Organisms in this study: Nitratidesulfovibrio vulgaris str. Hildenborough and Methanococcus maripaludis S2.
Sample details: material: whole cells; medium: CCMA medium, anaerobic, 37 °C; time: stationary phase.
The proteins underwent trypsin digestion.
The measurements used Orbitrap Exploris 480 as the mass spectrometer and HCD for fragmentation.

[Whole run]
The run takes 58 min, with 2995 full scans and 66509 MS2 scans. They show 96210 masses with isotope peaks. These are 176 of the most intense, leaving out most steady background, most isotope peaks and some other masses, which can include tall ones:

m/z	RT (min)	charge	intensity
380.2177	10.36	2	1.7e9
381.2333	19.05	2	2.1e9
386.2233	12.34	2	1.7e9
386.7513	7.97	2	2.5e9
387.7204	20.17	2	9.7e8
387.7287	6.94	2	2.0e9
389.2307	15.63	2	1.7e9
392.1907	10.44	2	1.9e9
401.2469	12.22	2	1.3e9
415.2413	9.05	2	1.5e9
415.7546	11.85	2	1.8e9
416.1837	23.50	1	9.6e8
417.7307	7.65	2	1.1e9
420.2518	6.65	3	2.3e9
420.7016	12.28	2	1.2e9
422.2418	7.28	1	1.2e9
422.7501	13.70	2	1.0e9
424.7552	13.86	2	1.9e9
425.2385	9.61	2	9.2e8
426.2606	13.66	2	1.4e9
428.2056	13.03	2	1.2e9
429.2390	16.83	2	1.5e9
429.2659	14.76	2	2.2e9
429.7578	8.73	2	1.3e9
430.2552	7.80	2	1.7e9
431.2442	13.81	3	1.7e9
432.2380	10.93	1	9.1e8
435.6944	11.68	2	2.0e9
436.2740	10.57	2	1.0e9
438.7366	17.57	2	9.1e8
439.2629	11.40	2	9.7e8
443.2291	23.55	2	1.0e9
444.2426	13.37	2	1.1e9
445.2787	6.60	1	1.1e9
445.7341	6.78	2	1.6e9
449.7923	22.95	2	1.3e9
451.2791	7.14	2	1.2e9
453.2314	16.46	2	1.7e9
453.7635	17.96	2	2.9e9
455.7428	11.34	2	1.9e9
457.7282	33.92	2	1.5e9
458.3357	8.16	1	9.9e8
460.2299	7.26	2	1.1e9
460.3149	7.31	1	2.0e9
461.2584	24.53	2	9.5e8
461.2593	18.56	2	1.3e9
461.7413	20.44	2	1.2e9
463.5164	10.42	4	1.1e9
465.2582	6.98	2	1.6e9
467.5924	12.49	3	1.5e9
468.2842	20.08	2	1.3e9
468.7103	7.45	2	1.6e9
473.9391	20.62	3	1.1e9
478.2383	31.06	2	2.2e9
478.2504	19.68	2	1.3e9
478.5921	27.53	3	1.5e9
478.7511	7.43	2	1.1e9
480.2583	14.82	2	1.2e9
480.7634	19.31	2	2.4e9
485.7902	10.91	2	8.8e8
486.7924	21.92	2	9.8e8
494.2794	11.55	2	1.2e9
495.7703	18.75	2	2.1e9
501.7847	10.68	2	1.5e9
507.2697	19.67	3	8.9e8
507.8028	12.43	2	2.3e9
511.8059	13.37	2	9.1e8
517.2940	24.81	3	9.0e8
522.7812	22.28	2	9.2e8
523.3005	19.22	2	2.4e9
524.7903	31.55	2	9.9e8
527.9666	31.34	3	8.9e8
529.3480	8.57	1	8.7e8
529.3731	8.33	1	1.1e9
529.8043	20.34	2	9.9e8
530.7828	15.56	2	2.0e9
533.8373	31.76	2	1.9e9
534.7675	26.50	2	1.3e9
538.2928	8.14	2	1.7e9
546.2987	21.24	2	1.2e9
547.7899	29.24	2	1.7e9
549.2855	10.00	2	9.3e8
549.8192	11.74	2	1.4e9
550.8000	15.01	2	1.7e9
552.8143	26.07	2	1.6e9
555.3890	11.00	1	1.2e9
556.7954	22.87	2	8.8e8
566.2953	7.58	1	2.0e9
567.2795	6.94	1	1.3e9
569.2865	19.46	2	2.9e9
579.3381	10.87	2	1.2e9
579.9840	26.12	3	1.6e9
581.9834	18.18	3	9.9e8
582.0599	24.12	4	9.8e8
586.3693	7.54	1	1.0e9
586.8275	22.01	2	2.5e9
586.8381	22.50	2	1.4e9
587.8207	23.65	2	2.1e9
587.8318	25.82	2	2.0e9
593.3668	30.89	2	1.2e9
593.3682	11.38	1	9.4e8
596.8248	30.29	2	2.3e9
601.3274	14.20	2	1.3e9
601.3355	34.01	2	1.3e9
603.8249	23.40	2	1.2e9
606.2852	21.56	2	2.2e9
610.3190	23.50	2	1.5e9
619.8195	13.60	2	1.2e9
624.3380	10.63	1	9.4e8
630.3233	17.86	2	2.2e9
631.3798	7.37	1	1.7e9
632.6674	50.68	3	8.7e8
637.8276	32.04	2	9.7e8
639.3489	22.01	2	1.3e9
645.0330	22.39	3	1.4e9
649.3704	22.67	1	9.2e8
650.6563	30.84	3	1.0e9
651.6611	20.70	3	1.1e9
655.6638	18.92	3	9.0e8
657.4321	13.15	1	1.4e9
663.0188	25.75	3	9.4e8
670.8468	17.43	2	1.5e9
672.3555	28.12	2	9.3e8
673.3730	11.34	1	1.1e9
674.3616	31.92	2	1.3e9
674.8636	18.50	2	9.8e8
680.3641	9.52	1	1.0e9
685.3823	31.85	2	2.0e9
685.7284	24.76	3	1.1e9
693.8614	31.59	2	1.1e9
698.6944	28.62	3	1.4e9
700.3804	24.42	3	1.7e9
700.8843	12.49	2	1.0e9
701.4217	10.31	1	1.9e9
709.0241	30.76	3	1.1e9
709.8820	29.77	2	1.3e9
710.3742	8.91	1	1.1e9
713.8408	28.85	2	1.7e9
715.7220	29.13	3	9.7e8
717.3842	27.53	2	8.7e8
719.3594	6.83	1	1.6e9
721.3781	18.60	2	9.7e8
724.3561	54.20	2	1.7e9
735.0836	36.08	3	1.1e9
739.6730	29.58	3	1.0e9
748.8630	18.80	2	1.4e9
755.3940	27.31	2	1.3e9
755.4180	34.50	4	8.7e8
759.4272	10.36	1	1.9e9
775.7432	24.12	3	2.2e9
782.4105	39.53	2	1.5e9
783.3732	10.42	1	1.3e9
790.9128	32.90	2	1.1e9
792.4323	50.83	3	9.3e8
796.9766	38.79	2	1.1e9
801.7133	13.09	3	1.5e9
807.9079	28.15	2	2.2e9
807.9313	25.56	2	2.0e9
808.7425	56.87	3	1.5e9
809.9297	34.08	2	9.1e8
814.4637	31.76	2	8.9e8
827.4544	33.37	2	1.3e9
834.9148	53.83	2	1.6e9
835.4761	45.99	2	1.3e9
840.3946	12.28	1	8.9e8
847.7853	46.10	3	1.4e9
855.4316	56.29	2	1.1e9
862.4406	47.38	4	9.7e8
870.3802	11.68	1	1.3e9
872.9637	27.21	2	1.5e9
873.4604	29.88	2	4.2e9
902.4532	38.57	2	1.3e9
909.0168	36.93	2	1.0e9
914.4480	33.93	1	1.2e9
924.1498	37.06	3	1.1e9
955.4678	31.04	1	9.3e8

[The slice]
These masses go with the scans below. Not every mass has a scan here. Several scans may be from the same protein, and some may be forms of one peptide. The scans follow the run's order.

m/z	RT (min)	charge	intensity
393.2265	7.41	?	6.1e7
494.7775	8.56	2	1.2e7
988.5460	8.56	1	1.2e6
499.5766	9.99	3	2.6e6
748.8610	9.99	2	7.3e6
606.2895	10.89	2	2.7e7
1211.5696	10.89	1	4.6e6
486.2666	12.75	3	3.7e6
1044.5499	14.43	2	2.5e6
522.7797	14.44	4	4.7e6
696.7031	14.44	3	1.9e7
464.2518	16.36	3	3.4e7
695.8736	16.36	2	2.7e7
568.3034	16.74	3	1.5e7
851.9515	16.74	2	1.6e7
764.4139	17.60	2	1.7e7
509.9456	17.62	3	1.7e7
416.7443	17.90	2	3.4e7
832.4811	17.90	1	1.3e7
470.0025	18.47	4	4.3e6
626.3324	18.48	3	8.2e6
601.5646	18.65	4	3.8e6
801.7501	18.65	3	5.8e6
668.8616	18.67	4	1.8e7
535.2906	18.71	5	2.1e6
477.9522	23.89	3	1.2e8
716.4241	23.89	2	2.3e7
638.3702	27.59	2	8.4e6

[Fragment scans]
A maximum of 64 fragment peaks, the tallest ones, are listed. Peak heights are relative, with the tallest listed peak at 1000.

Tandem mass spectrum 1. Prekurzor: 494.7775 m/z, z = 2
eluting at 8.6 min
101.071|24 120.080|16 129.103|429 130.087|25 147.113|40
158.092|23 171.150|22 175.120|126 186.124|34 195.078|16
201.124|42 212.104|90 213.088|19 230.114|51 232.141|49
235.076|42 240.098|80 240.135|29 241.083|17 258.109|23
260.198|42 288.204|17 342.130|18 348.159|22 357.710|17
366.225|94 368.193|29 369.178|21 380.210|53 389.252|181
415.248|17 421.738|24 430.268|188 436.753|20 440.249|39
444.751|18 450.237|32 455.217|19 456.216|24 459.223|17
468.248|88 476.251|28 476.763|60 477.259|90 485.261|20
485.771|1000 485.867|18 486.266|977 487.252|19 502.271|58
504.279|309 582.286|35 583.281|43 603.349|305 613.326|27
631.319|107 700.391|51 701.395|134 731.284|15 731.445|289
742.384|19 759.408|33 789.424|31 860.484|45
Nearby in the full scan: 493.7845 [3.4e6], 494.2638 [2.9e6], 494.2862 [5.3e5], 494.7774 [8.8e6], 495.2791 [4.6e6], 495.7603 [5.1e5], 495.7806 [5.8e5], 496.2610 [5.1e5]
Call: QEKVDTLR 0.99
Labelled peaks: precursor-H2O^2 at 485.771, precursor-NH3^2 at 486.266, y4 at 504.279, y5 at 603.349, y6 at 731.445, y3 at 389.252, y1 at 175.120, y6^2 at 366.225, b4-NH3 at 468.248, b2-H2O at 240.098, a2 at 230.114, y7 at 860.484, b5-H2O at 582.286, b3-H2O at 368.193, y7-H2O^2 at 421.738, a1 at 101.071, b2 at 258.109, y1-NH3 at 158.092, b3-NH3 at 369.178, y4-NH3 at 487.252, y6-NH3^2 at 357.710, b2-NH3 at 241.083, y2 at 288.204

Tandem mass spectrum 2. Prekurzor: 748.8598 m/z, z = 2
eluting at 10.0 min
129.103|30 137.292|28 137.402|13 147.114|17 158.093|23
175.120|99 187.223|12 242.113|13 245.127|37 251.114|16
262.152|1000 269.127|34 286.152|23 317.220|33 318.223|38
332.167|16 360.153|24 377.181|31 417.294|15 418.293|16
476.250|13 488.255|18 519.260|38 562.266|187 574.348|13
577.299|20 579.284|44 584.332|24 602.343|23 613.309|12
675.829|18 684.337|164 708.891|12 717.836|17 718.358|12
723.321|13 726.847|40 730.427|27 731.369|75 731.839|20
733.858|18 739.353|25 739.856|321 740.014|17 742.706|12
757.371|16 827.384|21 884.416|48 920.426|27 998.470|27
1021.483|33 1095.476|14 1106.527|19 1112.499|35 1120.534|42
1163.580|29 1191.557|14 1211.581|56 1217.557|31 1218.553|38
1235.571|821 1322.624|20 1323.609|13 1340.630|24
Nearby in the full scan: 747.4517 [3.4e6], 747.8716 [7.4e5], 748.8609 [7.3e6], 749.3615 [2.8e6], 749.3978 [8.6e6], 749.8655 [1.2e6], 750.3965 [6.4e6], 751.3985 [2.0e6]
Call: ERVNNGSYTVDSR 0.99
Labelled peaks: y2 at 262.152, b11 at 1235.571, precursor-H2O^2 at 739.856, y12^2 at 684.337, y1 at 175.120, y11 at 1211.581, y8 at 884.416, b10 at 1120.534, b11-NH3 at 1218.553, y2-NH3 at 245.127, y10 at 1112.499, b2-NH3 at 269.127, b9 at 1021.483, y3 at 377.181, b11-H2O at 1217.557, y9 at 998.470, b8 at 920.426, b7-H2O at 739.353, y3-NH3 at 360.153, y1-NH3 at 158.093, b2 at 286.152, y7 at 827.384, b12 at 1322.624, y5 at 577.299, y12-NH3^2 at 675.829, b7 at 757.371, y10-NH3 at 1095.476, y4 at 476.250, y6-NH3 at 723.321, b5 at 613.309

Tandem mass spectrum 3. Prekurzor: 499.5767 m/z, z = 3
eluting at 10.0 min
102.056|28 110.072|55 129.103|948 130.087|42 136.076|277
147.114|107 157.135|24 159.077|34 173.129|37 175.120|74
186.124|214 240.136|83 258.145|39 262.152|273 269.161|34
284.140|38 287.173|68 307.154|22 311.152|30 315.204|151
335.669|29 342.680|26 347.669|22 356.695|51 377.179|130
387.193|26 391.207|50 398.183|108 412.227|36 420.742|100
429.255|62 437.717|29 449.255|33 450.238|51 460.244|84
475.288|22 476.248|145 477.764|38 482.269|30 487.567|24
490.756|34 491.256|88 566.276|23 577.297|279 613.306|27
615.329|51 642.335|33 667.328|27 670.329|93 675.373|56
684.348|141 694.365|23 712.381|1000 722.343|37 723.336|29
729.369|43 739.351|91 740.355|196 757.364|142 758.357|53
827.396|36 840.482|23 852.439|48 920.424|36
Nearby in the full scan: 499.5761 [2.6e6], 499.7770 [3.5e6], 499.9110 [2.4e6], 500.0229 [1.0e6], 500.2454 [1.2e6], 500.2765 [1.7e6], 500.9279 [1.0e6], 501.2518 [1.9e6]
Same neutral mass as scan 2, in a different charge state and at about the same time. The peaks in common include scan 2's b8, y1, y2, y3, y4, y5, y7 and y12^2.
Call: ERVNNGSYTVDSR 0.99
Labelled peaks: y5 at 577.297, immonium Y at 136.076, y2 at 262.152, y6 at 740.355, y4 at 476.248, b7 at 757.364, y12^2 at 684.348, y3 at 377.179, b6 at 670.329, b7-H2O at 739.351, y1 at 175.120, a7 at 729.369, y6-H2O at 722.343, b8 at 920.424, y7 at 827.396, a6 at 642.335, b6^2 at 335.669, y6-NH3 at 723.336, a1 at 102.056, b5 at 613.306, b5^2 at 307.154
Looks chimeric with: TGKPWNPAK, charge 2, m/z 499.78; its peaks: y1 at 147.114, b2 at 159.077, b3 at 287.173, y3 at 315.204, y5 at 615.329, y6 at 712.381, b8 at 852.439

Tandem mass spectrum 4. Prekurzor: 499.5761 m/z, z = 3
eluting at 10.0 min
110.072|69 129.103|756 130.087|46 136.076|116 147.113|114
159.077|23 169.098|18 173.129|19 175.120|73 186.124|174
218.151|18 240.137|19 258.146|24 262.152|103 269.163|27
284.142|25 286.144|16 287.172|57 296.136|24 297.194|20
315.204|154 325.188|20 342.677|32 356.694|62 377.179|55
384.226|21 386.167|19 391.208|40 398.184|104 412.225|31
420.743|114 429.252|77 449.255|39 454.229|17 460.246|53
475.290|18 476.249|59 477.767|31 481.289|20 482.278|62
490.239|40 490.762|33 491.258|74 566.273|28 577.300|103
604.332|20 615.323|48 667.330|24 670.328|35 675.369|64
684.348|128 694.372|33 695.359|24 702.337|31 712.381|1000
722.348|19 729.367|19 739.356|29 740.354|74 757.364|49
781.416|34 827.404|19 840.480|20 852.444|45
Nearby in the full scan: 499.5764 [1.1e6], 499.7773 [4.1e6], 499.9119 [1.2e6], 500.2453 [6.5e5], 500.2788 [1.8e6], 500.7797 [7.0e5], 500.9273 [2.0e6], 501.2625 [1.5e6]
The same neutral mass as scan 2, in a different charge state and at about the same time. Shared peaks include that scan's b7, y1, y2, y3, y4, y5 and y12^2.
Call: ERVNNGSYTVDSR 0.99
Labelled peaks: y12^2 at 684.348, immonium Y at 136.076, y5 at 577.300, y2 at 262.152, y6 at 740.354, y1 at 175.120, y4 at 476.249, y3 at 377.179, b7 at 757.364, b6 at 670.328, b7-H2O at 739.356, y7 at 827.404, a7 at 729.367, y6-H2O at 722.348
Looks chimeric with: TGKPWNPAK, charge 2, m/z 499.78; its peaks: y1 at 147.113, b2 at 159.077, y2 at 218.151, b3 at 287.172, y3 at 315.204, b4 at 384.226, y5 at 615.323, y6 at 712.381, y7 at 840.480, b8 at 852.444

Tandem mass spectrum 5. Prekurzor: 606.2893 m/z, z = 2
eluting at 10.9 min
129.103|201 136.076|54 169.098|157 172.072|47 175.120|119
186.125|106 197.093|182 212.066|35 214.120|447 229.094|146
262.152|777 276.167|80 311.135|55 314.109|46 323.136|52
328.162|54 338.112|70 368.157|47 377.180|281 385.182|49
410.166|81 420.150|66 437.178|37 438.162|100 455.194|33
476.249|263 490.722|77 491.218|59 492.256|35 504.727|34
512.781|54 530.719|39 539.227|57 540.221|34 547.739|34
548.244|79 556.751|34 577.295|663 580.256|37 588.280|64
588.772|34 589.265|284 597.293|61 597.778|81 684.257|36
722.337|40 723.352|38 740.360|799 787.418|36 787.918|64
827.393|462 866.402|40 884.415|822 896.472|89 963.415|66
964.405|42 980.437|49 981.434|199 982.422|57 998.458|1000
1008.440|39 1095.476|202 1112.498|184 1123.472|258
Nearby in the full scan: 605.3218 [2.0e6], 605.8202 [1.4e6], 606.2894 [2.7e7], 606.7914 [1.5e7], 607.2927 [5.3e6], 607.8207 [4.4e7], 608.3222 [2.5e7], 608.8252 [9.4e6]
Against scan 2, the neutral mass is about 285.14 Da lighter. Shared peaks include scan 2's y2, y3, y4, y5, y7, y8, y9 and y10. Shifted by that mass: scan 2's b5 to 328.162 (b3 here).
Call: VNNGSYTVDSR 0.99
Labelled peaks: y9 at 998.458, y8 at 884.415, y6 at 740.360, y2 at 262.152, y5 at 577.295, y7 at 827.393, b2 at 214.120, y3 at 377.180, y4 at 476.249, y10-NH3 at 1095.476, y9-NH3 at 981.434, y10 at 1112.498, b2-NH3 at 197.093, internal NN at 229.094, y1 at 175.120, a2 at 186.125, precursor-NH3^2 at 597.778, y10-NH3^2 at 548.244, y9-H2O^2 at 490.722, y9-NH3^2 at 491.218, b3-NH3 at 311.135, immonium Y at 136.076, b3 at 328.162, b4 at 385.182, internal NG at 172.072, b4-NH3 at 368.157, y8-H2O at 866.402, y10^2 at 556.751, b5-NH3 at 455.194

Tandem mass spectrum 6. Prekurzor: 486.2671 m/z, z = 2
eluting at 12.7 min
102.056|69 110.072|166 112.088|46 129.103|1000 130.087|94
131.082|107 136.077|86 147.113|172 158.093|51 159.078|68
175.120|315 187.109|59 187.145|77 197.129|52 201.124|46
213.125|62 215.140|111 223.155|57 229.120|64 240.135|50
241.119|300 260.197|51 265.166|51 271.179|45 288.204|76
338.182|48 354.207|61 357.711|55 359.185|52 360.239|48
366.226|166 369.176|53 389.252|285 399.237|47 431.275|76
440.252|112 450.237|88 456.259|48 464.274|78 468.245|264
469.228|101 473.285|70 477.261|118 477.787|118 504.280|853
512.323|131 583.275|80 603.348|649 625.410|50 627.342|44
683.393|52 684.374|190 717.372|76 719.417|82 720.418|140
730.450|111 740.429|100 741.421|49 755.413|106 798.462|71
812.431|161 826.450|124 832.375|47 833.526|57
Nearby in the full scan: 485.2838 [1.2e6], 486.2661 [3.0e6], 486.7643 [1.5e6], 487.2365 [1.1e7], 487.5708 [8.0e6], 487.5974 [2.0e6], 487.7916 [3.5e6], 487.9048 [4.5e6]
Relative to scan 1, the neutral mass is about 17.02 Da lighter. The peaks in common include that scan's y1, y2, y3, y4, y5 and y6^2.
Call: (pyro)-QEKVDTLR 0.99
Labelled peaks: y4 at 504.280, y5 at 603.348, y1 at 175.120, y3 at 389.252, b4 at 468.245, y6^2 at 366.226, precursor-H2O^2 at 477.261, a4 at 440.252, b4-H2O at 450.237, b5 at 583.275, y2 at 288.204, immonium E at 102.056, y6-NH3^2 at 357.711, b3 at 369.176, y1-NH3 at 158.093, immonium R-NH3 at 112.088, y2-NH3 at 271.179
Looks chimeric with: LRELLDGGGDAGKR, charge 3, m/z 486.27; its peaks: y3 at 360.239, b3 at 399.237, y4 at 431.275, b4 at 512.323, b5 at 625.410, y8 at 717.372, b6 at 740.429

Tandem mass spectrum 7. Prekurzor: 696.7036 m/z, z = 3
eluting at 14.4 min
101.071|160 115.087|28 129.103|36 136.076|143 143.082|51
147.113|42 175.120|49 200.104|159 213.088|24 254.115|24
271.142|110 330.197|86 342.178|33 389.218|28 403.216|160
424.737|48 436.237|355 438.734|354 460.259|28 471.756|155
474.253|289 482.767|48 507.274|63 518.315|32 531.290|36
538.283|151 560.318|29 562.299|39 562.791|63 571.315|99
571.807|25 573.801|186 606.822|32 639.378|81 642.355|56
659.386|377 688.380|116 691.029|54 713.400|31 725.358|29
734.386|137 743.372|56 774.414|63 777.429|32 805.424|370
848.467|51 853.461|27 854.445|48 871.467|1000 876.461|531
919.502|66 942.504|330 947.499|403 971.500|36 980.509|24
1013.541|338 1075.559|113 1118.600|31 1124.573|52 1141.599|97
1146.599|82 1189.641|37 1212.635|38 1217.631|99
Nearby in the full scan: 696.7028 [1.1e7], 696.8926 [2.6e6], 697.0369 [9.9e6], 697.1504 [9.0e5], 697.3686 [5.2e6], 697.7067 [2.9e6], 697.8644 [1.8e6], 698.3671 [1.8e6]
Call: LRTEAYAAAQAAPDVRQEK 0.99
Labelled peaks: y7 at 871.467, b8 at 876.461, b9 at 947.499, y5 at 659.386, b7 at 805.424, y7^2 at 436.237, b8^2 at 438.734, y9 at 1013.541, y8 at 942.504, b9^2 at 474.253, b11^2 at 573.801, immonium Q at 101.071, b7^2 at 403.216, internal AQ at 200.104, y8^2 at 471.756, b10^2 at 538.283, immonium Y at 136.076, b6 at 734.386, b10 at 1075.559, internal AAQ at 271.142, b12 at 1217.631, y10 at 1141.599, y5^2 at 330.197, b11 at 1146.599, a9 at 919.502, y9^2 at 507.274, y10-NH3^2 at 562.791, y6 at 774.414, y5-NH3 at 642.355, precursor-NH3^3 at 691.029, y10-NH3 at 1124.573, internal AA at 143.082, a8 at 848.467, y7-NH3 at 854.445, y1 at 147.113, y10-H2O^2 at 562.299, y11 at 1212.635, a12 at 1189.641, y1-H2O at 129.103, b18^2 at 971.500, internal AAAQ at 342.178, y11^2 at 606.822, a7 at 777.429, a11 at 1118.600, y4 at 560.318, internal PDVRQE at 725.358, internal AA-CO at 115.087, y7-H2O at 853.461, internal PD at 213.088

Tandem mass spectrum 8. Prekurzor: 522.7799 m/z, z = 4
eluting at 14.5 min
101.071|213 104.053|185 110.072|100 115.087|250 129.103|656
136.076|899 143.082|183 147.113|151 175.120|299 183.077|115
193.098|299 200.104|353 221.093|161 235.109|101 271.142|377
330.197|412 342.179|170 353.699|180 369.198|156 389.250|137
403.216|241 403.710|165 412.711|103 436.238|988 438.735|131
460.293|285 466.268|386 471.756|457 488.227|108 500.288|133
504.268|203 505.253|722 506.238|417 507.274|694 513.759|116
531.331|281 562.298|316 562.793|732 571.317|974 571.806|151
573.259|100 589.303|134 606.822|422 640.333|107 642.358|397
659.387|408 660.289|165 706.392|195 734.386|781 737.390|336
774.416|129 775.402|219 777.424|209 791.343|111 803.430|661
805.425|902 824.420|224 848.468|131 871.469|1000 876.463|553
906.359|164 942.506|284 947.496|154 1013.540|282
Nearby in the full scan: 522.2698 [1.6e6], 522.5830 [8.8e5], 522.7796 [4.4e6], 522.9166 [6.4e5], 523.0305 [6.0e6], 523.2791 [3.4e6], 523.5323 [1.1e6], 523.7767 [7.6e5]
The same neutral mass as scan 7, at another charge and at about the same time. The peaks in common include that scan's y6, y7, y7^2, y8, y8^2, y9, y9^2 and y11^2.
Call: LRTEAYAAAQAAPDVRQEK 0.99
Labelled peaks: y7 at 871.469, y7^2 at 436.238, b5 at 571.317, b7 at 805.425, immonium Y at 136.076, b6 at 734.386, y10-NH3^2 at 562.793, y9^2 at 507.274, y1-H2O at 129.103, b8 at 876.463, y8^2 at 471.756, y11^2 at 606.822, y5^2 at 330.197, y5 at 659.387, y5-NH3 at 642.358, internal AAQ at 271.142, internal AQ at 200.104, b16^3 at 562.298, y8 at 942.506, y9 at 1013.540, internal AA-CO at 115.087, b7^2 at 403.216, immonium Q at 101.071, a7 at 777.424, a6 at 706.392, internal AA at 143.082, internal AAAQ at 342.179, b9 at 947.496, y1 at 147.113, b4 at 500.288, b8^2 at 438.735, a8 at 848.468, y6 at 774.416, internal AY at 235.109

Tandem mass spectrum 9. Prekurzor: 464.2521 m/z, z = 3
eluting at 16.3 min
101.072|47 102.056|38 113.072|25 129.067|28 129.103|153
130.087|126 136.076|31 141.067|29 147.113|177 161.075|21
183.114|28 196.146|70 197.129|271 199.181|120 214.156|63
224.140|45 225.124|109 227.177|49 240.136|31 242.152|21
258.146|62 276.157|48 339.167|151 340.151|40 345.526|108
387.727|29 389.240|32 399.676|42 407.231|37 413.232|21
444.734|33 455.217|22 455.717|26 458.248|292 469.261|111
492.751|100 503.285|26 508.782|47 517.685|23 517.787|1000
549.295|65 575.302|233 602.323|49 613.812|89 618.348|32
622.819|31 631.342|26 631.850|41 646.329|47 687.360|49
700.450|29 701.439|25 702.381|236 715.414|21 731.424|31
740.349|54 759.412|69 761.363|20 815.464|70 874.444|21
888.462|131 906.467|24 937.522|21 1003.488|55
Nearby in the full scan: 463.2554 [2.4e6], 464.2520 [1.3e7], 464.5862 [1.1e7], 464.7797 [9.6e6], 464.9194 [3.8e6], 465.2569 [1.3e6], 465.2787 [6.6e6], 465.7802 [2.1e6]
Call: QLDPYRTQLEK 0.99
Labelled peaks: y8^2 at 517.787, precursor-H2O^3 at 458.248, y9^2 at 575.302, y1 at 147.113, y1-H2O at 129.103, b3-H2O at 339.167, y1-NH3 at 130.087, y7^2 at 469.261, b2-NH3 at 225.124, y8^3 at 345.526, b8-H2O^2 at 492.751, b10-H2O^2 at 613.812, internal PYRTQL at 759.412, b9-H2O^2 at 549.295, a2 at 214.156, y2-H2O at 258.146, y2 at 276.157, a1 at 101.072, internal PYRTQ at 646.329, y8-H2O^2 at 508.782, b2-H2O at 224.140, b3-NH3 at 340.151, immonium E at 102.056, y5 at 618.348, y3 at 389.240, immonium Y at 136.076, b10^2 at 622.819, y6^2 at 387.727, b2 at 242.152, y7 at 937.522, b7 at 874.444

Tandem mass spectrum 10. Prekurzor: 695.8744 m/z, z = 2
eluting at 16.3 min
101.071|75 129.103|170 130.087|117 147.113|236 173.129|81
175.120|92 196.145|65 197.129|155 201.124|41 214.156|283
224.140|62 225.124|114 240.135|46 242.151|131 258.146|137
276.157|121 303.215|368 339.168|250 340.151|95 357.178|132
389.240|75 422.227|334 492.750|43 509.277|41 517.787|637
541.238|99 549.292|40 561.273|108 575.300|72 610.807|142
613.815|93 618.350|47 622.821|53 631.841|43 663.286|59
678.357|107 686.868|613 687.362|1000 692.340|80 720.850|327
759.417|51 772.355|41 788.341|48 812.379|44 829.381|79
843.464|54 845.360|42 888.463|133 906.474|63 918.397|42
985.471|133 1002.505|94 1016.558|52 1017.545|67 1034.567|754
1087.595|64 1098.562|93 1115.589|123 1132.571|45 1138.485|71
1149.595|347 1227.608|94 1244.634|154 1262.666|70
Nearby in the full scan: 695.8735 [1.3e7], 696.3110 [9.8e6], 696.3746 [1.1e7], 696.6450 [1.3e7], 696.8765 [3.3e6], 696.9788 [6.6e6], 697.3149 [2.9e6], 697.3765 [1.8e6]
Same neutral mass as scan 9, at another charge and at about the same time. The peaks in common include that scan's b2, b10^2, y1, y2, y3, y5, y8^2 and y9^2.
Call: QLDPYRTQLEK 0.99
Labelled peaks: precursor-NH3^2 at 687.362, y8 at 1034.567, y8^2 at 517.787, precursor-H2O^2 at 686.868, y9 at 1149.595, a2 at 214.156, b3-H2O at 339.168, y1 at 147.113, y1-H2O at 129.103, b10 at 1244.634, y2-H2O at 258.146, b8-NH3 at 985.471, b3 at 357.178, b2 at 242.151, b9 at 1115.589, y2 at 276.157, y1-NH3 at 130.087, b2-NH3 at 225.124, b3-NH3 at 340.151, b10-NH3 at 1227.608, b8 at 1002.505, b10-H2O^2 at 613.815, b9-NH3 at 1098.562, a1 at 101.071, y3 at 389.240, y9^2 at 575.300, y8-NH3 at 1017.545, a9 at 1087.595, b2-H2O at 224.140, b10^2 at 622.821, y8-H2O at 1016.558, internal PYRTQL at 759.417, y5 at 618.350, y9-NH3 at 1132.571, y10^2 at 631.841, b8-H2O^2 at 492.750, y8-NH3^2 at 509.277, b9-H2O^2 at 549.292

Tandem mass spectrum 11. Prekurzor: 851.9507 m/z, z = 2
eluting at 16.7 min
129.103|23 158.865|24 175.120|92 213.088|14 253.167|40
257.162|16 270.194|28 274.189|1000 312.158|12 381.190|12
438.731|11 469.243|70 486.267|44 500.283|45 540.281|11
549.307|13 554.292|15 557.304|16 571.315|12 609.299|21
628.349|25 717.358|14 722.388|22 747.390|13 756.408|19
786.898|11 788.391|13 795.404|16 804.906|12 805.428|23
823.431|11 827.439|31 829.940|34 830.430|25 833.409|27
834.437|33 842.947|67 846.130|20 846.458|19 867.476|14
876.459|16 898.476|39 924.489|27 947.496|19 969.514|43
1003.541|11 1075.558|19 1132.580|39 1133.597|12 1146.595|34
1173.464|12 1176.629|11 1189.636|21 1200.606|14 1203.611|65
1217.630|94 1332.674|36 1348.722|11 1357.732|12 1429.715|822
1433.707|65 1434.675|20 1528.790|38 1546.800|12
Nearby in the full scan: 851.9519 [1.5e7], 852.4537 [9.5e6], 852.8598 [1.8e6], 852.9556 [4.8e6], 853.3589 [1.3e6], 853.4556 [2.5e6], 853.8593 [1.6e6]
Against scan 7, the neutral mass is about 385.20 Da lighter. Shared peaks include scan 7's b7, b8, b8^2, b9, b10, b11 and b12. Moved by the same mass: that scan's y4 to 175.120 (y1 here), y5 to 274.189 (y2 here), y7 to 486.267 (y4 here), y8 to 557.304 (y5 here), y9 to 628.349 (y6 here).
Call: LRTEAYAAAQAAPDVR 0.99
Labelled peaks: y2 at 274.189, b14 at 1429.715, b12 at 1217.630, y1 at 175.120, y4-NH3 at 469.243, precursor-H2O^2 at 842.947, y12 at 1203.611, y14 at 1433.707, b4 at 500.283, y4 at 486.267, y10 at 969.514, b2-NH3 at 253.167, y11 at 1132.580, y9 at 898.476, b15 at 1528.790, y13 at 1332.674, b11 at 1146.595, y8 at 827.439, b2 at 270.194, y6 at 628.349, b7 at 805.428, a12 at 1189.636, y7 at 756.408, b10 at 1075.558, b9 at 947.496, y5 at 557.304, b8 at 876.459, y15^2 at 795.404, y2-NH3 at 257.162, b5-NH3 at 554.292, internal PD at 213.088, b12-NH3 at 1200.606, y14^2 at 717.358, b7-NH3 at 788.391, b5 at 571.315, internal PDV at 312.158, y15-NH3^2 at 786.898, y5-NH3 at 540.281, b8^2 at 438.731

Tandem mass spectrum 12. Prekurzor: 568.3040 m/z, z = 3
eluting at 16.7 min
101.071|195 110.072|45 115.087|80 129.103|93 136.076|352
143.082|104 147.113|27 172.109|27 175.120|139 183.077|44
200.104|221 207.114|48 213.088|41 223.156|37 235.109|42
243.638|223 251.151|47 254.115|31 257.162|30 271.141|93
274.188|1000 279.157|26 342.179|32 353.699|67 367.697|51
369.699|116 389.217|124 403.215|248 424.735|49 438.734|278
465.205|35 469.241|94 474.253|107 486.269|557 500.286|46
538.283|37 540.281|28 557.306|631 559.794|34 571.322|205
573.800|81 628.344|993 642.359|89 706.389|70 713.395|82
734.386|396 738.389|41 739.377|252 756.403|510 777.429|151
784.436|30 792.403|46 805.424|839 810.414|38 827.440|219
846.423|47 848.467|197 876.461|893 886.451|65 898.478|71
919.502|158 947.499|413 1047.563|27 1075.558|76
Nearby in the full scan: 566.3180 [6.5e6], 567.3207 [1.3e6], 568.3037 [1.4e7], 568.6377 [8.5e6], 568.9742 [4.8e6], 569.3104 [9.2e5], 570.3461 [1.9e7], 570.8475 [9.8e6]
Same neutral mass as scan 11, at another charge and at about the same time. The peaks in common include scan 11's y1, y2, y4, y5, y6, y7, y8 and y9.
Call: LRTEAYAAAQAAPDVR 0.99
Labelled peaks: y2 at 274.188, y6 at 628.344, b8 at 876.461, b7 at 805.424, y5 at 557.306, y4 at 486.269, y7 at 756.403, b9 at 947.499, b6 at 734.386, immonium Y at 136.076, b8^2 at 438.734, y7-NH3 at 739.377, b7^2 at 403.215, y4^2 at 243.638, internal AQ at 200.104, y8 at 827.440, b5 at 571.322, a8 at 848.467, immonium Q at 101.071, a9 at 919.502, a7 at 777.429, y1 at 175.120, y3 at 389.217, y7-H2O^2 at 369.699, b9^2 at 474.253, internal AA at 143.082, y4-NH3 at 469.241, internal AAQ at 271.141, b11^2 at 573.800, internal AA-CO at 115.087, b10 at 1075.558, y9 at 898.478, a6 at 706.389, b6^2 at 367.697, internal AY-CO at 207.114, b4 at 500.286, internal AY at 235.109, internal PD at 213.088, y7-H2O at 738.389, y8-NH3 at 810.414, b10^2 at 538.283, internal AAAQ at 342.179, y2-NH3 at 257.162, y5-NH3 at 540.281, a10 at 1047.563, internal AQ-CO at 172.109, y5^2 at 279.157

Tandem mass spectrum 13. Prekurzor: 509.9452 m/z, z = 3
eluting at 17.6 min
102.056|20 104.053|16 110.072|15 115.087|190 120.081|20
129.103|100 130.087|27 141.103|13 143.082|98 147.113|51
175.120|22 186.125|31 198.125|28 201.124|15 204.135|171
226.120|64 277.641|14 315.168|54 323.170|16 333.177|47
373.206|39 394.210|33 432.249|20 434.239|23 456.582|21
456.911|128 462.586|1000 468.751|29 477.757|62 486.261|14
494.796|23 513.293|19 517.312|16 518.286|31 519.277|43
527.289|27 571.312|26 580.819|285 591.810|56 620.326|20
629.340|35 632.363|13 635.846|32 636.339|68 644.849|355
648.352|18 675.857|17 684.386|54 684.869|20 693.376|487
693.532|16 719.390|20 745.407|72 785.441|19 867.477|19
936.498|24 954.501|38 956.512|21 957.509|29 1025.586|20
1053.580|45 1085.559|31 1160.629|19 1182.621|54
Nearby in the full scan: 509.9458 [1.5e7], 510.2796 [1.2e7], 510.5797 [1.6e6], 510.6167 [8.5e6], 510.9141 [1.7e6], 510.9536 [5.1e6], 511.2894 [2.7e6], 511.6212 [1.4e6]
Call: AAPQGDRISLSVEGK 0.99
Labelled peaks: y13^3 at 462.586, y13^2 at 693.376, y12^2 at 644.849, y11^2 at 580.819, a2 at 115.087, y2 at 204.135, y1-H2O at 129.103, b2 at 143.082, y12-NH3^2 at 636.339, internal PQ at 226.120, y3-H2O at 315.168, y1 at 147.113, y3 at 333.177, y5 at 519.277, y12-H2O^2 at 635.846, y2-H2O at 186.125, internal PQ-CO at 198.125, y1-NH3 at 130.087, y9^2 at 494.796, immonium E at 102.056, y13-NH3^2 at 684.869, y4 at 432.249, y7 at 719.390, y11 at 1160.629, internal IS at 201.124, y14^3 at 486.261, y6 at 632.363
Looks chimeric with: KLEAELTPMDKVR, charge 3, m/z 510.62; its peaks: y1 at 175.120, y4 at 517.312, b5 at 571.312, y5 at 648.352, y6 at 745.407, b7 at 785.441

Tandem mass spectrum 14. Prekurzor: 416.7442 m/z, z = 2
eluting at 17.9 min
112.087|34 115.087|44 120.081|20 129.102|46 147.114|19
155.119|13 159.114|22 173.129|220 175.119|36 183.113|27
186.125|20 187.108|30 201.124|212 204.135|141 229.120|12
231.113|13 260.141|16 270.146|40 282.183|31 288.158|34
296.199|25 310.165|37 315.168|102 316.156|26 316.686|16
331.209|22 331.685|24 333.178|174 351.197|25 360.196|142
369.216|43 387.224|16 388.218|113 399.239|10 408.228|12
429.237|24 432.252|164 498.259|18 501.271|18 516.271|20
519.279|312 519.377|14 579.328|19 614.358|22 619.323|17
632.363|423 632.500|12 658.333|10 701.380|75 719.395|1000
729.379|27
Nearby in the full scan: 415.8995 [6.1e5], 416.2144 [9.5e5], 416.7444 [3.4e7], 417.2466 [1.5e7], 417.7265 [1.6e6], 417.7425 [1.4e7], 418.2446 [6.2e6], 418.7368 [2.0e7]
Relative to scan 13, this peptide measures about 695.34 Da lighter. Recurring here: scan 13's y1, y2, y3, y4, y5, y6 and y7.
Call: ISLSVEGK 0.99
Labelled peaks: y7 at 719.395, y6 at 632.363, y5 at 519.279, a2 at 173.129, b2 at 201.124, y3 at 333.178, y4 at 432.252, y7^2 at 360.196, y2 at 204.135, y3-H2O at 315.168, y7-H2O at 701.380, y1-H2O at 129.102, internal SLS-H2O at 270.146, internal SLS at 288.158, y2-NH3 at 187.108, b2-H2O at 183.113, y3-NH3 at 316.156, b3-H2O at 296.199, y7-H2O^2 at 351.197, internal LSVE at 429.237, y6-H2O at 614.358, y2-H2O at 186.125, y1 at 147.114, y5-H2O at 501.271, internal SLSV at 387.224, y6^2 at 316.686, y5^2 at 260.141, precursor-NH3^2 at 408.228, internal VE at 229.120

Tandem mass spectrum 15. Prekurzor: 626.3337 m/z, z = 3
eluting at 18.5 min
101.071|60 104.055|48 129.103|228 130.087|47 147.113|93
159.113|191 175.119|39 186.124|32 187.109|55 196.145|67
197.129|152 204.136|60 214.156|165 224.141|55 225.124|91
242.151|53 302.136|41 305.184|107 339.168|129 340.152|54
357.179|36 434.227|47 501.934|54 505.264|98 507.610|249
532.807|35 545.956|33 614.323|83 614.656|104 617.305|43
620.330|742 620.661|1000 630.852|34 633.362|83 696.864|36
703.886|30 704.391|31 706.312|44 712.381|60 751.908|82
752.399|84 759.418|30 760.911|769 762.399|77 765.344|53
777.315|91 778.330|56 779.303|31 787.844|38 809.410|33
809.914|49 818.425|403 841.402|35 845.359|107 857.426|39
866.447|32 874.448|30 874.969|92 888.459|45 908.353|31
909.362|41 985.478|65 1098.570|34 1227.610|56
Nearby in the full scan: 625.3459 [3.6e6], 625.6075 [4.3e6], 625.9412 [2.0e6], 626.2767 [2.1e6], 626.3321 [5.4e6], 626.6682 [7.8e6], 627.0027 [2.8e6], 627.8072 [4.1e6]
Compared with scan 9, this peptide measures about 486.24 Da heavier. Shared peaks include that scan's b2, b7 and y1. Shifted by that mass, divided by the ion's charge: scan 9's y2 to 762.399 (y7 here), y6^2 to 630.852 (y11^2 here), y7^2 to 712.381 (y12^2 here), y8^2 to 760.911 (y13^2 here), y8^3 to 507.610 (y13^3 here).
Call: QLDPYRTQLEKAETGK 0.99
Labelled peaks: precursor-NH3^3 at 620.661, y13^2 at 760.911, precursor-H2O^3 at 620.330, y14^2 at 818.425, y13^3 at 507.610, y1-H2O at 129.103, a2 at 214.156, b3-H2O at 339.168, y3 at 305.184, y5 at 505.264, y1 at 147.113, y15^2 at 874.969, b2-NH3 at 225.124, y13-NH3^2 at 752.399, y6 at 633.362, y13-H2O^2 at 751.908, y7 at 762.399, b8-NH3 at 985.478, y12^2 at 712.381, y2 at 204.136, a1 at 101.071, b10-NH3 at 1227.610, y2-NH3 at 187.109, b2-H2O at 224.141, b3-NH3 at 340.152, b2 at 242.151, y14-NH3^2 at 809.914, y4 at 434.227, y1-NH3 at 130.087, internal AET at 302.136, b7-NH3 at 857.426, b3 at 357.179, b9-NH3 at 1098.570, y11^2 at 630.852, y14^3 at 545.956, y2-H2O at 186.124, y15-NH3^2 at 866.447, b7 at 874.448, internal PYRTQL at 759.418

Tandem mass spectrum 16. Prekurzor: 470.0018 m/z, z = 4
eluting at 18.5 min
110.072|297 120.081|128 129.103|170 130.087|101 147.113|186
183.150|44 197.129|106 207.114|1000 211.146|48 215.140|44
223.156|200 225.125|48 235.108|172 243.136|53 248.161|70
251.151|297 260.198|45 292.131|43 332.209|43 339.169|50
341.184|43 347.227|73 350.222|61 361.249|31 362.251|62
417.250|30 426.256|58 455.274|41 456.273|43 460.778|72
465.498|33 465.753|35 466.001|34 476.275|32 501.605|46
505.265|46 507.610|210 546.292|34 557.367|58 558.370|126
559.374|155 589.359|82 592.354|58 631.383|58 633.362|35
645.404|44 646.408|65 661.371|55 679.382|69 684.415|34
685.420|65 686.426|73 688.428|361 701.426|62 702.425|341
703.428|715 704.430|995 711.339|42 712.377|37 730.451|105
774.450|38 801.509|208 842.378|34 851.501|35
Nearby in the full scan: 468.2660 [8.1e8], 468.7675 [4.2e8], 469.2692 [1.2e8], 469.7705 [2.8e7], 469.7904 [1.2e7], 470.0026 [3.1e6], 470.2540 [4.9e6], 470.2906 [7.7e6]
Same neutral mass as scan 15, in a different charge state and at about the same time. The peaks in common include scan 15's y1, y5, y6 and y13^3.
Call: QLDPYRTQLEKAETGK 0.90
Labelled peaks: y13^3 at 507.610, y1 at 147.113, y1-H2O at 129.103, y1-NH3 at 130.087, b3-H2O at 339.169, b2-NH3 at 225.125, y5 at 505.265, y6 at 633.362, precursor-H2O^4 13C at 465.753, precursor-H2O^4 13C2 at 466.001, precursor-H2O^4 at 465.498
Looks chimeric with: HLVIESLK, charge 2, m/z 469.79; its peaks: b2 at 251.151, y2 at 260.198, b3 at 350.222, y4 at 476.275, y5 at 589.359, b6 at 679.382, y6 at 688.428, y7 at 801.509

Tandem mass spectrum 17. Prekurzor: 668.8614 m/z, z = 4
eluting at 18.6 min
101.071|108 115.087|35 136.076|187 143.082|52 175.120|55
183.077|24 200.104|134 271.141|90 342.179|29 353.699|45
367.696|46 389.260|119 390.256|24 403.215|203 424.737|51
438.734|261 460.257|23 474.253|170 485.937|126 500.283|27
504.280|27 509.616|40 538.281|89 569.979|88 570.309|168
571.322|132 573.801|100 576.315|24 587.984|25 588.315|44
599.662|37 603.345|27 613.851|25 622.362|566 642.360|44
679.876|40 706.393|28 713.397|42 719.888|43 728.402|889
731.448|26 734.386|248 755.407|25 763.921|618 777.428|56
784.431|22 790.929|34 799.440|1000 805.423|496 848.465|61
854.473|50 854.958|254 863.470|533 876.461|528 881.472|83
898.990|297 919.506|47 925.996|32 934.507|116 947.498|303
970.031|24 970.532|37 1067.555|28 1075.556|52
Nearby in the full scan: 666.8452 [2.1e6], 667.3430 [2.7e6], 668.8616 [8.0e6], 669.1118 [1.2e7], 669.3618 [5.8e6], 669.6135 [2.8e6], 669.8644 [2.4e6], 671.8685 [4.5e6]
Relative to scan 8, this peptide measures about 584.33 Da heavier. Shared peaks include that scan's b4, b5, b6, b7, b7^2, b8, b8^2 and b9. Shifted by that mass, divided by the ion's charge: scan 8's y1 to 731.448 (y6 here), y5^2 to 622.362 (y10^2 here), y7^2 to 728.402 (y12^2 here), y8^2 to 763.921 (y13^2 here), y9^2 to 799.440 (y14^2 here).
Call: LRTEAYAAAQAAPDVRQEKVDTLR 0.99
Labelled peaks: y14^2 at 799.440, y12^2 at 728.402, y13^2 at 763.921, y10^2 at 622.362, y15^2 at 863.470, b8 at 876.461, b7 at 805.423, b9 at 947.498, y16^2 at 898.990, b8^2 at 438.734, y15-NH3^2 at 854.958, b6 at 734.386, b7^2 at 403.215, immonium Y at 136.076, b9^2 at 474.253, internal AQ at 200.104, b5 at 571.322, y12^3 at 485.937, y17^2 at 934.507, immonium Q at 101.071, b11^2 at 573.801, internal AAQ at 271.141, b10^2 at 538.281, a8 at 848.465, a7 at 777.428, y1 at 175.120, b10 at 1075.556, internal AA at 143.082, a9 at 919.506, b6^2 at 367.696, y12-NH3^2 at 719.888, y13^3 at 509.616, y11^2 at 679.876, y16^3 at 599.662, y8-H2O at 970.532, internal AA-CO at 115.087, y14-NH3^2 at 790.929, y17-NH3^2 at 925.996, internal AAAQ at 342.179, a6 at 706.393, y5 at 603.345, b4 at 500.283, y4 at 504.280, y6 at 731.448, y13-NH3^2 at 755.407, y10-NH3^2 at 613.851, y18^2 at 970.031

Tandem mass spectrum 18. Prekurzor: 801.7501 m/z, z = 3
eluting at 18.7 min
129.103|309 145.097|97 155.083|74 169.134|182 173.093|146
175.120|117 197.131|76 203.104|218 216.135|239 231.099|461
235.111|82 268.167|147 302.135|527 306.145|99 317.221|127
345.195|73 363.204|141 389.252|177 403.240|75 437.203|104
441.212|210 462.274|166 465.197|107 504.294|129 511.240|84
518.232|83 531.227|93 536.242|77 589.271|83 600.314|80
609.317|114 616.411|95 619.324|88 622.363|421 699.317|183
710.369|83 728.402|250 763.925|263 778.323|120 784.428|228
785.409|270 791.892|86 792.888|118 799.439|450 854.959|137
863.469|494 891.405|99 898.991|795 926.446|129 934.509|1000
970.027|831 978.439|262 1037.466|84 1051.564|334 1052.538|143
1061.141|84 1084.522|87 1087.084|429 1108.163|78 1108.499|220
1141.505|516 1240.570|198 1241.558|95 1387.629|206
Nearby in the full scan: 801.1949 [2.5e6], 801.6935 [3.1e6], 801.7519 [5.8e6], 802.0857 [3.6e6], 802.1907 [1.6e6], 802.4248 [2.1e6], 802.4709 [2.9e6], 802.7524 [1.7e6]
Compared with scan 17, this peptide measures about 269.19 Da lighter. Recurring here: scan 17's y10^2, y12^2, y13^2, y14^2, y15^2, y16^2, y17^2 and y18^2. Moved by the same mass: that scan's b4 to 231.099 (b2 here), b5 to 302.135 (b3 here), b6 to 465.197 (b4 here), b7 to 536.242 (b5 here).
Call: TEAYAAAQAAPDVRQEKVDTLR 0.99
Labelled peaks: y17^2 at 934.509, y18^2 at 970.027, y16^2 at 898.991, b3 at 302.135, y15^2 at 863.469, b2 at 231.099, y14^2 at 799.439, y20^2 at 1087.084, y10^2 at 622.363, y19^2 at 1051.564, y13^2 at 763.925, y12^2 at 728.402, a2 at 203.104, y3 at 389.252, y15-NH3^2 at 854.959, y1 at 175.120, b4 at 465.197, a4 at 437.203, internal AYA at 306.145, b6-H2O at 589.271, b5-H2O at 518.232, internal AY at 235.111, b5 at 536.242

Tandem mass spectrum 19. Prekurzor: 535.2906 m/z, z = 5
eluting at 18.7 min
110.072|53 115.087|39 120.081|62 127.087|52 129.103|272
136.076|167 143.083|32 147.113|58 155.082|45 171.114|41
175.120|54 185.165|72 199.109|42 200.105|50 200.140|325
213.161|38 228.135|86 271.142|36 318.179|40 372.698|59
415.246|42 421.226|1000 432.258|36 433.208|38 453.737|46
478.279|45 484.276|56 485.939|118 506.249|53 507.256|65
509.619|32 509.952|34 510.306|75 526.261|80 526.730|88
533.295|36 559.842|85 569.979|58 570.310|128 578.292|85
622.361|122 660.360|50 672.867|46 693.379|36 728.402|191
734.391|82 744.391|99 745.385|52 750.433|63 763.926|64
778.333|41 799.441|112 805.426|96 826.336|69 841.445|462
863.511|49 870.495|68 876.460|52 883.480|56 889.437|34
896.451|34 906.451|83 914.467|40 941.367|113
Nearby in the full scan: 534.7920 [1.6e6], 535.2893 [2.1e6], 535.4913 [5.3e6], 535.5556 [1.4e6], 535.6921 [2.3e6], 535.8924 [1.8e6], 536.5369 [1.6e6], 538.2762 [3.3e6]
The same neutral mass as scan 17, at another charge and at about the same time. Recurring here: that scan's b8, y1, y10^2, y12^2, y12^3, y13^2, y13^3 and y14^2.
Call: LRTEAYAAAQAAPDVRQEKVDTLR 0.90
Labelled peaks: y12^2 at 728.402, immonium Y at 136.076, y10^2 at 622.361, y12^3 at 485.939, y14^2 at 799.441, b7 at 805.426, b6 at 734.391, y13^2 at 763.926, y1 at 175.120, b2-NH3^2 at 127.087, b8 at 876.460, y10^3 at 415.246, internal AAQ at 271.142, y14^3 at 533.295, y13^3 13C at 509.952, y13^3 at 509.619
Looks chimeric with: VIVHGNNGDIVGVLGSKPPHK, charge 4, m/z 535.05; its peaks: y1 at 147.113, b2 at 213.161, y4 at 478.279, y7 at 750.433, y8 at 863.511, b9 at 906.451

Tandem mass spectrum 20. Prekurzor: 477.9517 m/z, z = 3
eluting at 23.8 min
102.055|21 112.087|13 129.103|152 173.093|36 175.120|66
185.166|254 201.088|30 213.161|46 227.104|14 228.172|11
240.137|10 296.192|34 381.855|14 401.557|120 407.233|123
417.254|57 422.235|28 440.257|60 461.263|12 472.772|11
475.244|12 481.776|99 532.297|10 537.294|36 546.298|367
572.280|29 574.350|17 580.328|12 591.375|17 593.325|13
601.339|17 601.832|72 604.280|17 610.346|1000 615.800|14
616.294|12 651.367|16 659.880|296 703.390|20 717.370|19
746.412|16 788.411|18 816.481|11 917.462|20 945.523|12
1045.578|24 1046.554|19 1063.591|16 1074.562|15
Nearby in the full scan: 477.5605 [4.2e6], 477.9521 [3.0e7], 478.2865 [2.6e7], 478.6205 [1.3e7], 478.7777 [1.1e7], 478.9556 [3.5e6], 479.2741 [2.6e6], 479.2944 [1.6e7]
Call: LVKEEIELFRR 0.99
Labelled peaks: y9^2 at 610.346, y8^2 at 546.298, y10^2 at 659.880, a2 at 185.166, y9^3 at 407.233, y7^2 at 481.776, y9-NH3^2 at 601.832, y1 at 175.120, y10^3 at 440.257, y6^2 at 417.254, b2 at 213.161, y8-H2O^2 at 537.294, y4^2 at 296.192, immonium E at 102.055, y5-NH3 at 703.390, y9-H2O^2 at 601.339, y4 at 591.375, y4-NH3 at 574.350, y10-NH3^2 at 651.367, y8-NH3 at 1074.562, immonium R-NH3 at 112.087, y7-NH3 at 945.523, y3-NH3 at 461.263, y7-H2O^2 at 472.772, y6-NH3 at 816.481, internal VK at 228.172

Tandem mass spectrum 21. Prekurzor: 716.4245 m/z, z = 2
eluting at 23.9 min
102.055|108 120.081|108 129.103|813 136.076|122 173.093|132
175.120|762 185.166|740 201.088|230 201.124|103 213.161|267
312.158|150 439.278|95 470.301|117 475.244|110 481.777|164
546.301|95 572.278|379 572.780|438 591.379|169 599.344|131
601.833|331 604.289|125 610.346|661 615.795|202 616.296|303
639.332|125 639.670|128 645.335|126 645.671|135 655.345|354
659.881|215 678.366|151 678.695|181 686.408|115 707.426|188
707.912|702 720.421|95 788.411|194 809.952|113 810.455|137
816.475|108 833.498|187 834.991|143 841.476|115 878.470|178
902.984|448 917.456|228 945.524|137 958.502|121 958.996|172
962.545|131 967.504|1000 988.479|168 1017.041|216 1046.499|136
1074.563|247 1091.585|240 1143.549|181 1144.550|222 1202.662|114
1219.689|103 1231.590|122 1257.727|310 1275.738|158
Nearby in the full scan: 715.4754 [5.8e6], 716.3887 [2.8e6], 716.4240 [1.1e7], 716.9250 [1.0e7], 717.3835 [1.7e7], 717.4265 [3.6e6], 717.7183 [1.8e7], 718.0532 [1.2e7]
Same neutral mass as scan 20, in a different charge state and at about the same time. The peaks in common include that scan's b2, y1, y4, y7^2, y8^2, y9^2 and y10^2.
Call: LVKEEIELFRR 0.99
Labelled peaks: y1 at 175.120, a2 at 185.166, precursor-NH3^2 at 707.912, y9^2 at 610.346, y9-NH3^2 at 601.833, b10 at 1257.727, b2 at 213.161, y8-NH3 at 1074.563, y8 at 1091.585, y10^2 at 659.881, precursor-H2O^2 at 707.426, y6 at 833.498, y4 at 591.379, y7^2 at 481.777, y7-NH3 at 945.524, y7 at 962.545, b5 at 599.344, b4 at 470.301, b7 at 841.476, y9-NH3 at 1202.662, immonium F at 120.081, immonium E at 102.055, y6-NH3 at 816.475, y9 at 1219.689, y5 at 720.421, y8^2 at 546.301
Looks chimeric with: AESPEEALEHYR, charge 2, m/z 715.83; its peaks: b2 at 201.088, y3 at 475.244, y4 at 604.289, y6 at 788.411, y7 at 917.456, y8 at 1046.499, y9 at 1143.549

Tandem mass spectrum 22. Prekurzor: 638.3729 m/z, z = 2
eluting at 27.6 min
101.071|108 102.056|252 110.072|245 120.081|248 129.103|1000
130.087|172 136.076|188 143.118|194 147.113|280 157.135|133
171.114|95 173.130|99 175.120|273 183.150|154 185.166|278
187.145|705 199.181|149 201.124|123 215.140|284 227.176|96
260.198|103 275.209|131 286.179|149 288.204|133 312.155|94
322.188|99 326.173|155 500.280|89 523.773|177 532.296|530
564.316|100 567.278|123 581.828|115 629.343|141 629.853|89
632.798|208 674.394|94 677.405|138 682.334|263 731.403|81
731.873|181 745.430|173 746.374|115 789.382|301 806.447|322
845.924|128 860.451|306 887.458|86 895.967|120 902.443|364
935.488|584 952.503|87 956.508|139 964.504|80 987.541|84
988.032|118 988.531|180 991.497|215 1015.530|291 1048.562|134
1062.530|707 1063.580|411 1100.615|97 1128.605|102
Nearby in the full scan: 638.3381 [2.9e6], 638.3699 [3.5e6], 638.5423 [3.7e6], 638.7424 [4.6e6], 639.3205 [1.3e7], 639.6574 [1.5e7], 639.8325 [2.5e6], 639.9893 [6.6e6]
Against scan 20, this peptide measures about 156.10 Da lighter. The peaks in common include that scan's y1. Shifted by that mass, divided by the ion's charge: scan 20's y9^2 to 532.296 (y8^2 here), y10^2 to 581.828 (y9^2 here).
Call: LVKEEIELFR 0.99
Labelled peaks: y7 at 935.488, y8^2 at 532.296, y8 at 1063.580, y6 at 806.447, a2 at 185.166, y1 at 175.120, immonium E at 102.056, immonium F at 120.081, y8-NH3^2 at 523.773, y5 at 677.405, y9^2 at 581.828, y4 at 564.316, y2 at 322.188, precursor-NH3^2 at 629.853

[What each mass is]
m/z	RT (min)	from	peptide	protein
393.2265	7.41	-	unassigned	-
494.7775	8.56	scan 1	QEKVDTLR	flgM
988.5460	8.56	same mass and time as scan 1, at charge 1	QEKVDTLR	flgM
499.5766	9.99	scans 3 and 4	ERVNNGSYTVDSR	flgM
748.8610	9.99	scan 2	ERVNNGSYTVDSR	flgM
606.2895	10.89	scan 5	VNNGSYTVDSR	flgM
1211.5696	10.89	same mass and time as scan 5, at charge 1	VNNGSYTVDSR	flgM
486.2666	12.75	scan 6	(pyro)-QEKVDTLR	flgM
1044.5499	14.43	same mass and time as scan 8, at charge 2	LRTEAYAAAQAAPDVRQEK	flgM
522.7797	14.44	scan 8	LRTEAYAAAQAAPDVRQEK	flgM
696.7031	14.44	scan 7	LRTEAYAAAQAAPDVRQEK	flgM
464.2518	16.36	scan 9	QLDPYRTQLEK	flgM
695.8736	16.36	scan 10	QLDPYRTQLEK	flgM
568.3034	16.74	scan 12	LRTEAYAAAQAAPDVR	flgM
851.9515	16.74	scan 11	LRTEAYAAAQAAPDVR	flgM
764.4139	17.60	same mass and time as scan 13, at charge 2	AAPQGDRISLSVEGK	flgM
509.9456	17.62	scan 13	AAPQGDRISLSVEGK	flgM
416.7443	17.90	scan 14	ISLSVEGK	flgM
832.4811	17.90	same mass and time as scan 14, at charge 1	ISLSVEGK	flgM
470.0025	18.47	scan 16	QLDPYRTQLEKAETGK	flgM
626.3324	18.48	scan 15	QLDPYRTQLEKAETGK	flgM
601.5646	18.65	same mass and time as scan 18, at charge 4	TEAYAAAQAAPDVRQEKVDTLR	flgM
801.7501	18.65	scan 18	TEAYAAAQAAPDVRQEKVDTLR	flgM
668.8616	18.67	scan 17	LRTEAYAAAQAAPDVRQEKVDTLR	flgM
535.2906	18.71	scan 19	LRTEAYAAAQAAPDVRQEKVDTLR	flgM
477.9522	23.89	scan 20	LVKEEIELFRR	flgM
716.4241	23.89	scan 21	LVKEEIELFRR	flgM
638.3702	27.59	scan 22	LVKEEIELFR	flgM

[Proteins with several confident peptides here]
- Scans 1, 2, 3, 4, 5, 6, 7, 8, 9, 10, 11, 12, 13, 14, 15, 16, 17, 18, 19, 20, 21 and 22: 13 peptides of Negative regulator of flagellin synthesis (flgM, Q72EP6, Nitratidesulfovibrio vulgaris). These scans cover residues 9-24, 37-88 and 94-104 of its 104 residues.